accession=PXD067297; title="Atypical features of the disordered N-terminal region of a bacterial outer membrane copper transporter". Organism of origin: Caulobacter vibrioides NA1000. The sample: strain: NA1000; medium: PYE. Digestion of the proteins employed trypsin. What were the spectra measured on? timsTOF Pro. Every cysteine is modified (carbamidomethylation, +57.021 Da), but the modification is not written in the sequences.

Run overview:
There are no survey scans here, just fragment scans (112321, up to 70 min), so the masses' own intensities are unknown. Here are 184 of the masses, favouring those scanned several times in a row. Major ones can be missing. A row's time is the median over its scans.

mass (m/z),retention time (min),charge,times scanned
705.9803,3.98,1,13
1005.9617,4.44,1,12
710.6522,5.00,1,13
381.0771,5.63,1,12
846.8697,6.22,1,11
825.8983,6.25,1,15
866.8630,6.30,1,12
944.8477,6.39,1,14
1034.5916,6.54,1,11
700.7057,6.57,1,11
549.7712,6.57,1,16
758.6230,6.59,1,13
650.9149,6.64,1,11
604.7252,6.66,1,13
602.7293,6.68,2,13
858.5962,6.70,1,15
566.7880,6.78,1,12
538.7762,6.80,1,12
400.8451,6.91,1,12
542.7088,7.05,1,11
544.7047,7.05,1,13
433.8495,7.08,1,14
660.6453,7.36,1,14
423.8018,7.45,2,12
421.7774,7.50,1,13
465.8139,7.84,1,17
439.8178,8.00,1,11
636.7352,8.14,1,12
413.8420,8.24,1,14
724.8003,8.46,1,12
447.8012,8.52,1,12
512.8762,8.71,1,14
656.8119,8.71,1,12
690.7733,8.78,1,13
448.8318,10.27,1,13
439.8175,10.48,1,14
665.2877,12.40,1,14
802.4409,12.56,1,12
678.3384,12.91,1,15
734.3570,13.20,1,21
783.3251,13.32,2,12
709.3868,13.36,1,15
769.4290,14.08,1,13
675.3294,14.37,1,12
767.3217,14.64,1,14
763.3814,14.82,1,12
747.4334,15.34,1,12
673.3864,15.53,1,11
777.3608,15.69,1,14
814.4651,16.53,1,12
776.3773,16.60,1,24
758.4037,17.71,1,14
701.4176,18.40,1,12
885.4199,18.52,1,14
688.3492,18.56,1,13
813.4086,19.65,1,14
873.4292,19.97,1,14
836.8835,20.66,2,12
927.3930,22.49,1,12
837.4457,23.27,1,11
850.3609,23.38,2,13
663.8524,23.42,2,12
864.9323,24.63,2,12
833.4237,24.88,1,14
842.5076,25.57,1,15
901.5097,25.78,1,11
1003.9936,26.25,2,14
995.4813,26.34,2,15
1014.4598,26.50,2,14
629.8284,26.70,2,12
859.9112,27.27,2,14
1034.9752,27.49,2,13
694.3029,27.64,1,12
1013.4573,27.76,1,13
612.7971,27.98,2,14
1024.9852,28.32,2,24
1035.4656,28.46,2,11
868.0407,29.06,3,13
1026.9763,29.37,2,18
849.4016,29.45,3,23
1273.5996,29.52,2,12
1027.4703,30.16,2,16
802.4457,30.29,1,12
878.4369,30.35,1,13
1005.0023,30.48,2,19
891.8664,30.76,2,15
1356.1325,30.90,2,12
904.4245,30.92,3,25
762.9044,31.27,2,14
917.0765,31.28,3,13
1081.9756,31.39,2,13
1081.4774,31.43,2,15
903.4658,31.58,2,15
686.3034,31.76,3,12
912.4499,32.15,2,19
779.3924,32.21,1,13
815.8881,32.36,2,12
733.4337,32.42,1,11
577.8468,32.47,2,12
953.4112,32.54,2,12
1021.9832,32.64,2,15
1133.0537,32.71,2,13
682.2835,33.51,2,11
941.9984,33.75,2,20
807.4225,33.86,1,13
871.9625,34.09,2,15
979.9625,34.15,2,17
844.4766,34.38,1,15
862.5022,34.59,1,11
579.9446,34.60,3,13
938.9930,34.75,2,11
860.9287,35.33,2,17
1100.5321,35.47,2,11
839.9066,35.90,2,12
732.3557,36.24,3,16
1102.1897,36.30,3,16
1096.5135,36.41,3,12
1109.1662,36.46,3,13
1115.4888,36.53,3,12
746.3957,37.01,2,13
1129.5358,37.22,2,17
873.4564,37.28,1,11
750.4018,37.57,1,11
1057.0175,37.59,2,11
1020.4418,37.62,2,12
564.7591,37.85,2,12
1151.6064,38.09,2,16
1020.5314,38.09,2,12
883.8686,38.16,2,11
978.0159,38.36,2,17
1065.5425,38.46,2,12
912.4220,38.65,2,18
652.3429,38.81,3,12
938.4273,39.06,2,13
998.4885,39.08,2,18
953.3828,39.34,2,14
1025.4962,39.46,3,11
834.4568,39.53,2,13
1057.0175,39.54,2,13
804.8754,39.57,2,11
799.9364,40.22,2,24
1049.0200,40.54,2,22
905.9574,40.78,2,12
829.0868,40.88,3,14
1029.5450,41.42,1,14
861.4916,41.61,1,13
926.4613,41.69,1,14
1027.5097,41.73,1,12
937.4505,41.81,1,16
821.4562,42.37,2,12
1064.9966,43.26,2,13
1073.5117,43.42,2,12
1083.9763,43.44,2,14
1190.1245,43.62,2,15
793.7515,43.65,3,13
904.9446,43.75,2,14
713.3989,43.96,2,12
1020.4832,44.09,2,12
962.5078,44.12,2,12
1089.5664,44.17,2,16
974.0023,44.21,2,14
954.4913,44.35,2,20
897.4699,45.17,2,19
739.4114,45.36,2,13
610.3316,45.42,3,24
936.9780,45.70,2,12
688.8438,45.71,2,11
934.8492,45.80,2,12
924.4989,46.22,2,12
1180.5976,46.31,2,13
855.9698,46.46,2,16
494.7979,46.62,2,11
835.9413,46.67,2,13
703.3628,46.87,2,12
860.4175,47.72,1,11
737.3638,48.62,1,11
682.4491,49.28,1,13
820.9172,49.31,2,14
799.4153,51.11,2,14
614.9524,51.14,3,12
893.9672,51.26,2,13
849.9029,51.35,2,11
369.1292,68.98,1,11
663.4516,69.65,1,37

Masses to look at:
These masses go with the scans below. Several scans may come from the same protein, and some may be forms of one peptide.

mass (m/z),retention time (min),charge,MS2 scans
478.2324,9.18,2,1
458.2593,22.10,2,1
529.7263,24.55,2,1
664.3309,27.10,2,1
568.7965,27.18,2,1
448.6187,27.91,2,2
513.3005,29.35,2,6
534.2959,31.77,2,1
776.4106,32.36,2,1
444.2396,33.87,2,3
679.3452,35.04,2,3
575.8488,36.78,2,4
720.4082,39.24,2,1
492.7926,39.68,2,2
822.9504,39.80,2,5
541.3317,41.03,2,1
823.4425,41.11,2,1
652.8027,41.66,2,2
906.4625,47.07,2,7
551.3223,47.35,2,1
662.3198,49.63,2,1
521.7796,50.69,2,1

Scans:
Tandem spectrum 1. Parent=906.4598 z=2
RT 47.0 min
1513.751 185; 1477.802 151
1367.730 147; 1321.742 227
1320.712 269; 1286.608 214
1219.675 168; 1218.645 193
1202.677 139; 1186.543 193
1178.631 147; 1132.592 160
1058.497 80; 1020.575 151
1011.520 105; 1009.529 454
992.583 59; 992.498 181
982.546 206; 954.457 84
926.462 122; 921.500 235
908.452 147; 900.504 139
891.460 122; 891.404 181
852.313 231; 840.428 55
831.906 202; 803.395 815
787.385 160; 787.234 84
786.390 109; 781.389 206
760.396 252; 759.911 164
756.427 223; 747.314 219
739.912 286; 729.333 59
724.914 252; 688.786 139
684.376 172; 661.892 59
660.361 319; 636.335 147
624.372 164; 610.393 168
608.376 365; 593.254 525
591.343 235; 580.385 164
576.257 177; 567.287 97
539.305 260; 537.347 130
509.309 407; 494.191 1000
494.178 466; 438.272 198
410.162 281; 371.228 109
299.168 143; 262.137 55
Annotated peaks: b3 = 299.168; LVGT internal = 371.228; PLVQ internal = 438.272; y5 = 494.191; b5 = 509.309; b6-17 = 591.343; y6 = 593.254; b6 = 608.376; y8 = 803.395; b10-17 = 992.498; b10 = 1009.529; y12-18 = 1186.543; b12 = 1219.675; y15 = 1513.751
Proposed sequence: QAVPLVQSDAPLVGTGME (high, 85%)

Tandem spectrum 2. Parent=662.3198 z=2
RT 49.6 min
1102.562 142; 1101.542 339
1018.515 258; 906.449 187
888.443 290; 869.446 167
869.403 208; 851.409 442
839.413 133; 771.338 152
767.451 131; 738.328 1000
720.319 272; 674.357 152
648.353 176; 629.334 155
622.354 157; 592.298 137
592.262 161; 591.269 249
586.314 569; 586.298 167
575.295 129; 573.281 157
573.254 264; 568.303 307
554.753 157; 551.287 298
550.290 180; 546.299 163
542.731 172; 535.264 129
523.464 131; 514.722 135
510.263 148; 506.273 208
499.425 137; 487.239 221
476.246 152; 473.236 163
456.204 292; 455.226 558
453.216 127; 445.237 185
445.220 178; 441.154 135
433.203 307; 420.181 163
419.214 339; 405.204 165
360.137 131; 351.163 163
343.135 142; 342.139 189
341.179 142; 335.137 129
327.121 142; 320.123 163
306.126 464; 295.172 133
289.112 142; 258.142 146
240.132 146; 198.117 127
Annotated peaks: y3 = 306.126; FDG internal = 320.123; b4-18 = 342.139; y4 = 419.214; LFDG internal = 433.203; a5 = 445.237; b5-18 = 455.226; b5-17 = 456.204; b5 = 473.236; b6-18 = 568.303; y6-18 = 573.254; b6 = 586.314; y6 = 591.269; y7-18 = 720.319; y7 = 738.328; y8 = 851.409; b10 = 1018.515; b11-18 = 1101.542; b11-17 = 1102.562
Proposed sequence: SGQSILFDGLTGE (moderate, 70%)

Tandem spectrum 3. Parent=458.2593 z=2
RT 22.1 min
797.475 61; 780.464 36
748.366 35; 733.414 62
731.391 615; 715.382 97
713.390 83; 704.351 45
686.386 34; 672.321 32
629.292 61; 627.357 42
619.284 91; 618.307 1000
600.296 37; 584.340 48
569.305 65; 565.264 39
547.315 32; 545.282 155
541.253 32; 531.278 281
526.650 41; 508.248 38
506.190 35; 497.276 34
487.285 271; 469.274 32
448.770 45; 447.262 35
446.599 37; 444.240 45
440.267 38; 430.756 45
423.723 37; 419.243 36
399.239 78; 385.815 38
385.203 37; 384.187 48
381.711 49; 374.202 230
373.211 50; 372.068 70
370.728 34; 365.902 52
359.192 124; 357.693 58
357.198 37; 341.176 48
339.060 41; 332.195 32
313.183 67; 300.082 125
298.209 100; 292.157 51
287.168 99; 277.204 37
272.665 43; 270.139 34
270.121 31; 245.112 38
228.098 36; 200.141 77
Annotated peaks: y2 = 245.112; SAK internal = 287.168; b3 = 298.209; y7-18^2+ = 357.198; y7-17^2+ = 357.693; LSSA internal = 359.192; y3 = 373.211; SSAK internal = 374.202; y4 = 444.240; y5 = 531.278; y6-18 = 600.296; y6 = 618.307; y7-18 = 713.390; y7 = 731.391
Proposed sequence: ALLSSAKPE (very high, 99%)

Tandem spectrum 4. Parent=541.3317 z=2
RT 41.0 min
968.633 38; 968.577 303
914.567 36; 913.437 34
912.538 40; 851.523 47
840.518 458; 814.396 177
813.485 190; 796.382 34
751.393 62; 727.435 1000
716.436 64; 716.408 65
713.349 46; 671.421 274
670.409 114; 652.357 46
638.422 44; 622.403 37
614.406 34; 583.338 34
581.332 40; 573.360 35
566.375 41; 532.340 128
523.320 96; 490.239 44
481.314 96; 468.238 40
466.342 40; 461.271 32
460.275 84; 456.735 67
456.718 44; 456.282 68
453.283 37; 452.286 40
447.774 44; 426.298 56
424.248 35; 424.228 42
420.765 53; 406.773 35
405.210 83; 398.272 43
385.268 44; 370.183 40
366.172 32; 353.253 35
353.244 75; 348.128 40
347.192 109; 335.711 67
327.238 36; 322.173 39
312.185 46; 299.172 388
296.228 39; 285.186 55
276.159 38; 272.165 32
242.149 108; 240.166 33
Annotated peaks: b3 = 242.149; y2 = 276.159; GALG internal = 299.172; y6^2+ = 335.711; y3 = 347.192; y8^2+ = 420.765; y9-17^2+ = 447.774; y9^2+ = 456.282; y4 = 460.275; y5 = 573.360; y6 = 670.409; y7 = 727.435; y8 = 840.518; y10 = 968.577
Proposed sequence: LGALGPLLAEK (very high, 99%)

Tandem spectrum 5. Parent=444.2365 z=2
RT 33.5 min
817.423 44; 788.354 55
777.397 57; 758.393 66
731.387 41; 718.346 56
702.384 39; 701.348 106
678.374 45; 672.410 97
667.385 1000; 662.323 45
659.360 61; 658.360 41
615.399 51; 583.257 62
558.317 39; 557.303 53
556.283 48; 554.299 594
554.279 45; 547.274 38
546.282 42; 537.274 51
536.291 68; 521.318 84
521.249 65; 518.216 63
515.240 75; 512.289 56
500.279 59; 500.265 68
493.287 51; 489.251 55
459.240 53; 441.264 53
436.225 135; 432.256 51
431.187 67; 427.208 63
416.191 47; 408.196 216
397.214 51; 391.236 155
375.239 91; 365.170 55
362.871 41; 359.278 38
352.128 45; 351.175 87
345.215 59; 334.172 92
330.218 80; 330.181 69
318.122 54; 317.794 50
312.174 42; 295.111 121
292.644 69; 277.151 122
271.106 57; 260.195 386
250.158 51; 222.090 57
Annotated peaks: y2 = 260.195; b3 = 334.172; y3 = 391.236; IYM internal = 408.196; y4-18 = 536.291; y4-17 = 537.274; y4 = 554.299; y5 = 667.385
Proposed sequence: GYIYMLK (high, 90%)

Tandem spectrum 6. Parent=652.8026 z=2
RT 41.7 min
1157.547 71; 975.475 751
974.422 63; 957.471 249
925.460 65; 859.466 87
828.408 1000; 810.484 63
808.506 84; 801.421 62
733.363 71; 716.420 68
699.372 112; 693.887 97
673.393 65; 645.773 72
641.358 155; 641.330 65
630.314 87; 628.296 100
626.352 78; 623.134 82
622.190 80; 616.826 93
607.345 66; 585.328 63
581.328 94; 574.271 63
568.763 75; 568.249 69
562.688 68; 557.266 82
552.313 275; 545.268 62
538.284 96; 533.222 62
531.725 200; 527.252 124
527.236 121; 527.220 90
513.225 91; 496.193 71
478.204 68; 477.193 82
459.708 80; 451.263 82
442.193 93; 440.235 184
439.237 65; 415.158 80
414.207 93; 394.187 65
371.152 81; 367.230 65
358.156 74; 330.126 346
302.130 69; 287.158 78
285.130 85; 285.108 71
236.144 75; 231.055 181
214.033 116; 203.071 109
Annotated peaks: a3 = 302.130; b3 = 330.126; SIHI internal = 451.263; b4 = 477.193; y4 = 527.252; y7 = 828.408; y8-18 = 957.471; y8 = 975.475; b10 = 1157.547
Proposed sequence: DDVFTSIHIEE (moderate, 65%)

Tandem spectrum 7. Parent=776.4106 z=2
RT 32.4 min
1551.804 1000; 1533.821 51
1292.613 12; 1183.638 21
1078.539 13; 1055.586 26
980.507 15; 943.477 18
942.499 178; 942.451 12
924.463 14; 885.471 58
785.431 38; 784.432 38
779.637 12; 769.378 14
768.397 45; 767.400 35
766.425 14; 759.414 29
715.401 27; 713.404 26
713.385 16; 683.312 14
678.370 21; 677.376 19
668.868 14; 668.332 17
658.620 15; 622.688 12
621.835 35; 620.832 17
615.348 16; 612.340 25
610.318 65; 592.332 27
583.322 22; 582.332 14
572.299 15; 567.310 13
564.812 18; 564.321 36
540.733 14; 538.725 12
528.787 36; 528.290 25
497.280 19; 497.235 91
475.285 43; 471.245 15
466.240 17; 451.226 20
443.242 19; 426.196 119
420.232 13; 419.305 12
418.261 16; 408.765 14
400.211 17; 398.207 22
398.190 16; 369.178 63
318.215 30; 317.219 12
Annotated peaks: y3 = 317.219; b4 = 369.178; y4 = 418.261; b5 = 426.196; y9^2+ = 443.242; y5 = 475.285; b6 = 497.235; y11^2+ = 528.290; y13-18^2+ = 583.322; y13^2+ = 592.332; b7 = 610.318; y6 = 612.340; y14^2+ = 620.832; y15-17^2+ = 668.868; y15^2+ = 677.376; y7 = 713.385; y8-18 = 766.425; p-18^2+ = 767.400; b9 = 768.397; y8 = 784.432; y8 isotope = 785.431; y9 = 885.471; y10 = 942.499; y11 = 1055.586; y13 = 1183.638; b15 = 1292.613; p = 1551.804
Proposed sequence: (-17.03)-QSLGGALGTATHGTGIK (very high, 99%)

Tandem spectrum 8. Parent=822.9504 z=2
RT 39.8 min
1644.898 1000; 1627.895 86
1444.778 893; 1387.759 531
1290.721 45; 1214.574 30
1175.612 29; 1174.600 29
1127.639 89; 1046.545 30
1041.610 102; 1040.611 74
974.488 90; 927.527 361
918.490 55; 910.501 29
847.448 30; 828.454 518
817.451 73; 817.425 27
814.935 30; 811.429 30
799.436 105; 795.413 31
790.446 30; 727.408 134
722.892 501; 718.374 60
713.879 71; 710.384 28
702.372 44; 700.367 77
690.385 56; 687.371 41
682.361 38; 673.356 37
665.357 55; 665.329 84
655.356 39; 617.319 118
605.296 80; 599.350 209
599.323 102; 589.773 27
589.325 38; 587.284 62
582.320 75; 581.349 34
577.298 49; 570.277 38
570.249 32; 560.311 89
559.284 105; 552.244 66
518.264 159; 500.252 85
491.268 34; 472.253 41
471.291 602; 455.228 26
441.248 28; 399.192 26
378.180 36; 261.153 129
Annotated peaks: y3 = 261.153; y5 = 471.291; b5-18 = 500.252; b5 = 518.264; PYSLV internal = 560.311; a6 = 577.298; y6-17 = 582.320; b6-18 = 587.284; y6 = 599.350; b6 = 605.296; a7 = 690.385; b7-18 = 700.367; y7-17 = 710.384; y14-18^2+ = 713.879; b7 = 718.374; y14^2+ = 722.892; y7 = 727.408; b8-18 = 799.436; y8-17 = 811.429; b8 = 817.451; y8 = 828.454; y9-17 = 910.501; b9 = 918.490; y9 = 927.527; y10 = 1040.611; b10 = 1046.545; y11 = 1127.639; b11 = 1174.600; b11 isotope = 1175.612; y12 = 1290.721; y13 = 1387.759; y14 = 1444.778; p = 1644.898
Proposed sequence: SIGPYSLVTQQPLGGK (very high, 99%)

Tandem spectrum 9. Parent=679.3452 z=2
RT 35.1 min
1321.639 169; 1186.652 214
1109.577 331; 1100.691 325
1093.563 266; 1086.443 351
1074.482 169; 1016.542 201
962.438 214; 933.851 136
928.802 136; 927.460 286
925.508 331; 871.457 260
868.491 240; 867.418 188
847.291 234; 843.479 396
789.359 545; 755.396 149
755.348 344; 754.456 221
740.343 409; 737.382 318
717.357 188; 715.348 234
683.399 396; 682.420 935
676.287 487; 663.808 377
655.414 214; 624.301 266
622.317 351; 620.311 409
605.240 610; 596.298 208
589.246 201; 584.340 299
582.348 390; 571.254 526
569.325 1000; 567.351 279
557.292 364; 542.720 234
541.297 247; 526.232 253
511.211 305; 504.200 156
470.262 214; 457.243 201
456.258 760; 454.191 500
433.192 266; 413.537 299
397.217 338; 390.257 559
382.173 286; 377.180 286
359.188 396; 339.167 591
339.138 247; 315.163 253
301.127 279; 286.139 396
Annotated peaks: GDI internal = 286.139; y4 = 433.192; b6 = 569.325; y6 = 605.240; y7 = 676.287; b7 = 682.420; y8 = 789.359; b9 = 868.491; b10 = 925.508; y11 = 1074.482; b12 = 1109.577
Proposed sequence: IVAGDIIADGPSTE (very high, 99%)

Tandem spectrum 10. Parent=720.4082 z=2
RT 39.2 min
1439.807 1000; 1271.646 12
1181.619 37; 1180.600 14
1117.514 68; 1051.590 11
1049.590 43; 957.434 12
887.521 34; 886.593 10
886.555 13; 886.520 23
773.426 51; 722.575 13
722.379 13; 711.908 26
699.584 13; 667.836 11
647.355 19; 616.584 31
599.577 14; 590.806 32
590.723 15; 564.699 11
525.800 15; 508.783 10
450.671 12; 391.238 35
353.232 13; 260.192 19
Against scan 5, the neutral mass is about 552.34 Da heavier. Recurring here: scan 5's y2 and y3. Shifted by that mass: that scan's b3 to 886.520 (b8 here).
Annotated peaks: y2 = 260.192; b3 = 353.232; y3 = 391.238; b10^2+ = 590.806; b11^2+ = 647.355; p-17^2+ = 711.908; b7 = 773.426; b8 = 886.520; b9 = 1049.590; b10 = 1180.600; p = 1439.807
Proposed sequence: RPVTVGYIYMLK (very high, 99%)

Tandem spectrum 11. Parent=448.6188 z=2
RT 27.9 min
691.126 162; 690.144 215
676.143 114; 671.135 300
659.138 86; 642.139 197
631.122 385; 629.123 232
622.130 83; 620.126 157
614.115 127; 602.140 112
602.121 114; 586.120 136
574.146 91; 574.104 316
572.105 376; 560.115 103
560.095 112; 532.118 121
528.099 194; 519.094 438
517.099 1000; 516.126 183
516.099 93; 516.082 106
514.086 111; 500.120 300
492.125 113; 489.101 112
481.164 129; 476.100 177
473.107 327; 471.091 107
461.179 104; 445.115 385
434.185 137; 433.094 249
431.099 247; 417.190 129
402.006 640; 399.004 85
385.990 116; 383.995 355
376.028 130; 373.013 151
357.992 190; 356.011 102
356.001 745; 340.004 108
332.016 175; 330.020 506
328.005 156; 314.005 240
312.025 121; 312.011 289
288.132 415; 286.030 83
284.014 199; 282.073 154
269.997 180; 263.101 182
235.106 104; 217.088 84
Annotated peaks: nothing assigned
Proposed sequence: not identified

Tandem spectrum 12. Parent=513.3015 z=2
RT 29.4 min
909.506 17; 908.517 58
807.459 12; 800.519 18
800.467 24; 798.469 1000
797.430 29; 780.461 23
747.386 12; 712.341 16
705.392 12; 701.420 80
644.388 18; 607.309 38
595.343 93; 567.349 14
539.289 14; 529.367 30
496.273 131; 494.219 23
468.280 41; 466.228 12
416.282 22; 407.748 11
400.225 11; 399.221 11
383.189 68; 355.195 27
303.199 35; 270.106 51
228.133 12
Annotated peaks: b2 = 228.133; PGD internal = 270.106; y3 = 303.199; PGDI internal = 383.189; GDIL internal = 399.221; y4 = 416.282; PGDIL internal = 496.273; y5 = 529.367; PGDILV internal = 595.343; y6 = 644.388; y7 = 701.420; b7-18 = 705.392; y8-18 = 780.461; y8 = 798.469; y9-18 = 908.517; y9-17 = 909.506
Proposed sequence: VQPGDILVGK (very high, 99%)

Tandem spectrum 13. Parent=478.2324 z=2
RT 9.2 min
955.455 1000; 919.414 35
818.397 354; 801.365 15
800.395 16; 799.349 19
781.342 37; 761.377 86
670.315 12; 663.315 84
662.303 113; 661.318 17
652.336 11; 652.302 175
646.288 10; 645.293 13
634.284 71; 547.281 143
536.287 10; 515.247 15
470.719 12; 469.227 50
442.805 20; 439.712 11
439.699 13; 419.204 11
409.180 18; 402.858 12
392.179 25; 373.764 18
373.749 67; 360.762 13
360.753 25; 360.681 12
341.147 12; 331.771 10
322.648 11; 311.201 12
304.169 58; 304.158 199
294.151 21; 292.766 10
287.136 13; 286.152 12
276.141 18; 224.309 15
Annotated peaks: b3-18 = 276.141; y2-18 = 286.152; y2-17 = 287.136; b3 = 294.151; y2 = 304.158; y5-18^2+ = 322.648; b4 = 409.180; p-18^2+ = 469.227; y4 = 547.281; b6-18 = 634.284; y5-17 = 645.293; b6 = 652.302; y5 = 662.303; y6 = 761.377; b7 = 781.342; y7-18 = 800.395; y7-17 = 801.365; y7 = 818.397; p = 955.455
Proposed sequence: HGVDKDER (very high, 99%)

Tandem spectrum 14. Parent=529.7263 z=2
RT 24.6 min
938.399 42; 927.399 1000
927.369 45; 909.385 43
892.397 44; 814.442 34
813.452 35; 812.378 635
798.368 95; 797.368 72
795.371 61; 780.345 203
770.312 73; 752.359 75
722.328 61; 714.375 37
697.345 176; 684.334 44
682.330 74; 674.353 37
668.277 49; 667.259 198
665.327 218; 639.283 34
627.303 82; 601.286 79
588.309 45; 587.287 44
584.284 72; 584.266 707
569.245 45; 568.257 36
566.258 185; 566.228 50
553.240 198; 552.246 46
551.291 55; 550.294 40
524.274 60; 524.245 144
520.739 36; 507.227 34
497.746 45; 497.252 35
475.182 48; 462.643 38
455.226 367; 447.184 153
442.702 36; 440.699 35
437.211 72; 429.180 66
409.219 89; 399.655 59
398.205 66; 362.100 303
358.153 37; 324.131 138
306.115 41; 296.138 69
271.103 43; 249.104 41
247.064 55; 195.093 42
Annotated peaks: EGH internal = 324.131; b3 = 362.100; y3 = 398.205; b7^2+ = 399.655; y4-18 = 437.211; y4 = 455.226; b4 = 475.182; y5-18 = 566.258; y5 = 584.266; y6 = 697.345; y7 = 812.378; y8-18 = 909.385; y8 = 927.399
Proposed sequence: MDDIEGHLE (very high, 99%)

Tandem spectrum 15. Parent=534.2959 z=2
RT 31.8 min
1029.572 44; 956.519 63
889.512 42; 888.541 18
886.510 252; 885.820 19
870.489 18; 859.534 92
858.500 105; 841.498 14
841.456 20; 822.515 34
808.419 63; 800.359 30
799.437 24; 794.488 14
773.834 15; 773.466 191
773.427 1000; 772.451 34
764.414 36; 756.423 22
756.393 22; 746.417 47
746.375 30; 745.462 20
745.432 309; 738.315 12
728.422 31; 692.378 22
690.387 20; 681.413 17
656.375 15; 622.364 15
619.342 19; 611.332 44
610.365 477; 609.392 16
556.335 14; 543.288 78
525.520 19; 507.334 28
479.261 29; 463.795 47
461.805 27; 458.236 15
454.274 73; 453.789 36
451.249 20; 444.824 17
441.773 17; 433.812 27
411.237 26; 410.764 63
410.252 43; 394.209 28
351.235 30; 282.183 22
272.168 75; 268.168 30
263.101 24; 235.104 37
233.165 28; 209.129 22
Annotated peaks: b5-18^2+ = 268.168; b4 = 454.274; b6 = 610.365; a7 = 745.432; b7 = 773.427; b8 = 886.510
Proposed sequence: RPVTVGYIY (high, 85%)

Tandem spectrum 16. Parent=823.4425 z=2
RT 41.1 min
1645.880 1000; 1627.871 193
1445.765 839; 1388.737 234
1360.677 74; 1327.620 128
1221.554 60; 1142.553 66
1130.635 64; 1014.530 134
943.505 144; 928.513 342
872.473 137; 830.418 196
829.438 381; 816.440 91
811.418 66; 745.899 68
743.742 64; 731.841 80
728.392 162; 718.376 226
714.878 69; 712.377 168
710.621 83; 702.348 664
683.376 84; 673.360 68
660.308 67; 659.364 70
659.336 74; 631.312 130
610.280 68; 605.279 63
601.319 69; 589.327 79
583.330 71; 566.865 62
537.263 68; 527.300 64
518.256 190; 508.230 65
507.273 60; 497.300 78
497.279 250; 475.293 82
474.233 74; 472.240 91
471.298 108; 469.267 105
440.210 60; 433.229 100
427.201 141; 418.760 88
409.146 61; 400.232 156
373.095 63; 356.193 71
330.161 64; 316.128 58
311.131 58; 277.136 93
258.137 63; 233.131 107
Compared with scan 8, this peptide measures about 0.98 Da heavier. Shared peaks include scan 8's b5, b7 and y5. Shifted by that mass: that scan's y7 to 728.392, y8 to 829.438, y9 to 928.513, y13 to 1388.737, y14 to 1445.765.
Annotated peaks: y5 = 471.298; b5 = 518.256; y14-17^2+ = 714.878; b7 = 718.376; y7 = 728.392; y8-18 = 811.418; y8 = 829.438; y9 = 928.513; y13 = 1388.737; y14 = 1445.765; p = 1645.880
Proposed sequence: SIGPYSLVTQ(+0.98)QPLGGK (low, 55%); or SIGPYSLVTQQ(+0.98)PLGGK (very low, 30%)
Localization is not certain.

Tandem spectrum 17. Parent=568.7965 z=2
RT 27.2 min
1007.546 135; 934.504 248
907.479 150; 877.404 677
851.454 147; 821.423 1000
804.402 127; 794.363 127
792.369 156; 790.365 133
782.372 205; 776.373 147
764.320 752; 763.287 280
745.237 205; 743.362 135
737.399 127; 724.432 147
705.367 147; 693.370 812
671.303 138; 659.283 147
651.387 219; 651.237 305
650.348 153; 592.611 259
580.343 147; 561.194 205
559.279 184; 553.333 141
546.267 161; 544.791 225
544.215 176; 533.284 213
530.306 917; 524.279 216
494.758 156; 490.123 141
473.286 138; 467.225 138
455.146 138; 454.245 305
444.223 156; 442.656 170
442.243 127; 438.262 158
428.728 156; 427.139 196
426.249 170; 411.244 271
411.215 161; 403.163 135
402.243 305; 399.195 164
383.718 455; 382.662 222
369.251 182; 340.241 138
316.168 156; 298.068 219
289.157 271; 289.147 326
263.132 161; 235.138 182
Annotated peaks: y2 = 289.157; b3 = 316.168; y3 = 402.243; y6^2+ = 411.215; b4 = 444.223; y8-17^2+ = 494.758; y4 = 530.306; y5 = 693.370; y6-17 = 804.402; y6 = 821.423; y7 = 934.504
Proposed sequence: MALQYQINR (low, 50%); or MALQYQLNR (low, 50%)
I/L variants: identical fragment masses.

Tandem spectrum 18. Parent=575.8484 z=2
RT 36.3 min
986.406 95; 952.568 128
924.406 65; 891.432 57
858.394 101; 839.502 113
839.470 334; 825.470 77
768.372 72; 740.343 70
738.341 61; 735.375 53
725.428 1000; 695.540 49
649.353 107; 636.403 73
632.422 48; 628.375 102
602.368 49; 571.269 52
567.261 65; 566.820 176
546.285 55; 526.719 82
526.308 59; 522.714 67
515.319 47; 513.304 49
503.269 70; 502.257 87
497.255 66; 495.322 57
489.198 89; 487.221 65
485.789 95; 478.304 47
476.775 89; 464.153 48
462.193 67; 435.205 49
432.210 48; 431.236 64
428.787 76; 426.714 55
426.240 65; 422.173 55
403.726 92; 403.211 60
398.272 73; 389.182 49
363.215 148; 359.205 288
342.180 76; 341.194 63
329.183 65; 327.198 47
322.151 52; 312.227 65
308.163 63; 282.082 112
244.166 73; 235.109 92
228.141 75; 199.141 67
Annotated peaks: b2 = 199.141; b3 = 312.227; y3-18 = 341.194; y3-17 = 342.180; y3 = 359.205; y7^2+ = 363.215; y9^2+ = 476.775; y10^2+ = 526.308; y6 = 628.375; b6 = 636.403; y7 = 725.428; y8 = 839.470; y9 = 952.568
Proposed sequence: VVLNPLGVPSR (very high, 99%)

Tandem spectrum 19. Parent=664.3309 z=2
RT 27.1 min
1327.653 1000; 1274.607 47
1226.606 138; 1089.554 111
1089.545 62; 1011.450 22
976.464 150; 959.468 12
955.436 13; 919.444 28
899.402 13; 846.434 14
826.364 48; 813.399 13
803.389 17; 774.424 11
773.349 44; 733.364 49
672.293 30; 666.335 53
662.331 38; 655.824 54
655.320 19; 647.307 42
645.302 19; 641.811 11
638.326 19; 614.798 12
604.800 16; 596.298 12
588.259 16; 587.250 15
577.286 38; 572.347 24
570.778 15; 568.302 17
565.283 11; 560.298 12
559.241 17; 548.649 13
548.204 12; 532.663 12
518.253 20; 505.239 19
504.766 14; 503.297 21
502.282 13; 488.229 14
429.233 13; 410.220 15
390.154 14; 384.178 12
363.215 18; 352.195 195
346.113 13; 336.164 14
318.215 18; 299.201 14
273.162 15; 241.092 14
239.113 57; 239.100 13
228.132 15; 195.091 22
Annotated peaks: b2 = 239.113; b3 = 352.195; b5-18 = 577.286; y6-17 = 645.302; p-18^2+ = 655.320; p-17^2+ = 655.824; y6 = 662.331; b6 = 666.335; y7 = 733.364; b7 = 826.364; y8 = 919.444; y9 = 976.464; b9 = 1011.450; y10 = 1089.554; y11 = 1226.606; p = 1327.653
Proposed sequence: THLGWACANLGK (very high, 99%)

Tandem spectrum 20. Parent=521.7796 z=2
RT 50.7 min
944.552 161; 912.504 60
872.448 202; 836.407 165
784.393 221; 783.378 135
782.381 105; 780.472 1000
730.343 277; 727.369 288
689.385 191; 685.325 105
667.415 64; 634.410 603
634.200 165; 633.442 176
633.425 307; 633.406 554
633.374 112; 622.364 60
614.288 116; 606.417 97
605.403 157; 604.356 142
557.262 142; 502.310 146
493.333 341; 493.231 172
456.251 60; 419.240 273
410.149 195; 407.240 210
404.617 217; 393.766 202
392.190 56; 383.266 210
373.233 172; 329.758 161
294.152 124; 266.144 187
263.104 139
Annotated peaks: b3 = 294.152; GVLL internal = 383.266; b4 = 407.240; y3 = 410.149; b5-18 = 502.310; b6 = 633.406; b7 = 780.472
Proposed sequence: HGVLLIFDE (high, 95%)

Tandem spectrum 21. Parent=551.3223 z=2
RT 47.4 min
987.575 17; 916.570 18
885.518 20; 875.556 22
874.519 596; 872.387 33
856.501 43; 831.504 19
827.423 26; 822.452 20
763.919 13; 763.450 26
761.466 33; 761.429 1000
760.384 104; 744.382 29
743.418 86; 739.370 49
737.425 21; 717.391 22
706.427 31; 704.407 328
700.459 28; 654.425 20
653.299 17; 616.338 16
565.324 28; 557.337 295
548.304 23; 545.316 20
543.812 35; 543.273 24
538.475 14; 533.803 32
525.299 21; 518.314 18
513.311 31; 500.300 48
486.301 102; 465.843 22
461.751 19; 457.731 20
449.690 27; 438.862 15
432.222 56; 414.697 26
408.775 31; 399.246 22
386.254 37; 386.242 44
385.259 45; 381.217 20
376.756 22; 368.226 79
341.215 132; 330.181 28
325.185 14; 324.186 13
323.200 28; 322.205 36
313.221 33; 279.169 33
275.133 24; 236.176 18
Annotated peaks: y5^2+ = 279.169; a3 = 313.221; b3-17 = 324.186; b3 = 341.215; y3-17 = 368.226; y7^2+ = 381.217; y3 = 385.259; y4 = 486.301; b5 = 545.316; y5 = 557.337; b6 = 616.338; y6 = 704.407; b7 = 717.391; y7-18 = 743.418; y7 = 761.429; y8-18 = 856.501; y8 = 874.519
Proposed sequence: NLLGFATPLR (very high, 99%)

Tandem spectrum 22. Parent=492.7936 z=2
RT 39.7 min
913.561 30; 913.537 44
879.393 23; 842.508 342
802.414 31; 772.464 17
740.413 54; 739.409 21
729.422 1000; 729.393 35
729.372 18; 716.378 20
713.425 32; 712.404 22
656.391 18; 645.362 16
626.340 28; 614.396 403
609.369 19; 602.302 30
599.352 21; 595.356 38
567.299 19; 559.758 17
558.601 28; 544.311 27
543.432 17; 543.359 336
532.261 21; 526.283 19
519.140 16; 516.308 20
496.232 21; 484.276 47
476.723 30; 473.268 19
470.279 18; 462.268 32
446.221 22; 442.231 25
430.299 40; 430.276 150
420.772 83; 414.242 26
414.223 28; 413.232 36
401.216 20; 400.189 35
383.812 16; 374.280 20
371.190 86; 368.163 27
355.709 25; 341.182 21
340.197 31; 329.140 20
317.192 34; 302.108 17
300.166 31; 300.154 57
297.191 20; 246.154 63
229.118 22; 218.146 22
Annotated peaks: LD internal = 229.118; y2 = 246.154; ALD internal = 300.154; y3-17 = 300.166; y3 = 317.192; b4 = 371.190; y4 = 430.276; b5 = 442.231; p-17^2+ = 484.276; y5 = 543.359; y6 = 614.396; y7-17 = 712.404; y7 = 729.422; y8 = 842.508; y9 = 913.537
Proposed sequence: AALDALLAAR (very high, 99%)

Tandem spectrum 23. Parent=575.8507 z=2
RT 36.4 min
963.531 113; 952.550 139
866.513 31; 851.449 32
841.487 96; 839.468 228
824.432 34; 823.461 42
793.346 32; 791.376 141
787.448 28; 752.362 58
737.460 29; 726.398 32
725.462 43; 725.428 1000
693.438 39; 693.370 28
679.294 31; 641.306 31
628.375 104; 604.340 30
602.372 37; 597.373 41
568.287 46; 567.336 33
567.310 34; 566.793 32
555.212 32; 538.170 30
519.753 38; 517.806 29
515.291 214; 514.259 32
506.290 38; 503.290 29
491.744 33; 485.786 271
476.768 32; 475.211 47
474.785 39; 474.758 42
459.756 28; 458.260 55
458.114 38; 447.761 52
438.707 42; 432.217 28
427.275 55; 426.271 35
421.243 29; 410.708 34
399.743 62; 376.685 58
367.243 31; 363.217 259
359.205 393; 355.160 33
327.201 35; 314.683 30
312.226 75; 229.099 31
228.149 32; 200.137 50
Same precursor as scan 18 and at about the same time. Shared peaks include scan 18's b3, y3, y6, y7, y7^2+, y8 and y9.
Annotated peaks: b3 = 312.226; VLN internal = 327.201; y3 = 359.205; y7^2+ = 363.217; b4 = 426.271; b5-17 = 506.290; y5 = 515.291; y10-17^2+ = 517.806; p-17^2+ = 567.336; y6 = 628.375; y7 = 725.428; y8 = 839.468; y9 = 952.550
Proposed sequence: VVLNPLGVPSR (very high, 99%)

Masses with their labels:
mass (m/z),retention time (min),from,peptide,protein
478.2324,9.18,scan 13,HGVDKDER,rpoB
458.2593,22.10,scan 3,ALLSSAKPE,FAD-linked oxidoreductase (A0A0H3C651)
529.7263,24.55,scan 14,MDDIEGHLE,rpoB
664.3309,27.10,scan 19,THLGWACANLGK,rpoB
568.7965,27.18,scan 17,MALQYQINR (I or L uncertain),bioA
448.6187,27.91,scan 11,unlabelled,-
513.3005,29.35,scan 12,VQPGDILVGK,rpoB
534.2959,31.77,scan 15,RPVTVGYIY,rpoB
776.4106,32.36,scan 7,(-17.03)-QSLGGALGTATHGTGIK,FAD-linked oxidoreductase (A0A0H3C651)
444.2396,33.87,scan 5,GYIYMLK,rpoB
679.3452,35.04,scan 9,IVAGDIIADGPSTE,rpoB
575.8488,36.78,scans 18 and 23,VVLNPLGVPSR,rpoB
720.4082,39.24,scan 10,RPVTVGYIYMLK,rpoB
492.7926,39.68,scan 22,AALDALLAAR,bioA
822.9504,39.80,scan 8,SIGPYSLVTQQPLGGK,rpoB
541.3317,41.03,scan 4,LGALGPLLAEK,FAD-linked oxidoreductase (A0A0H3C651)
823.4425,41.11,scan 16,SIGPYSLVTQ(+0.98)QPLGGK (site uncertain),rpoB
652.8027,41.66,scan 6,DDVFTSIHIEE (uncertain),"rpoB, if the peptide is right"
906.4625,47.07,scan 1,QAVPLVQSDAPLVGTGME,rpoB
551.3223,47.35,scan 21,NLLGFATPLR,FAD-linked oxidoreductase (A0A0H3C651)
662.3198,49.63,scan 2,SGQSILFDGLTGE (uncertain),"rpoB, if the peptide is right"
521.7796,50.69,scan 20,HGVLLIFDE,bioA

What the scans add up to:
- Scans 1, 5, 8, 9, 10, 12, 13, 14, 15, 16, 18, 19 and 23: 11 peptides of DNA-directed RNA polymerase subunit beta (rpoB, B8GZW7). These scans cover residues 695-712, 783-796, 883-892, 943-950, 1114-1124, 1133-1144, 1206-1214, 1237-1248 and 1261-1276 of its 1356 residues. Scans 2 and 6 may belong here too.
- Scans 3, 4, 7 and 21: 4 peptides of FAD-linked oxidoreductase (CCNA_01277, A0A0H3C651). These scans cover residues 128-138, 151-167, 294-303 and 309-317 of its 468 residues.
- Scans 17, 20 and 22: 3 peptides of Adenosylmethionine-8-amino-7-oxononanoate aminotransferase (bioA, A0A0H3C742). These scans cover residues 123-131, 187-196 and 233-241 of its 420 residues.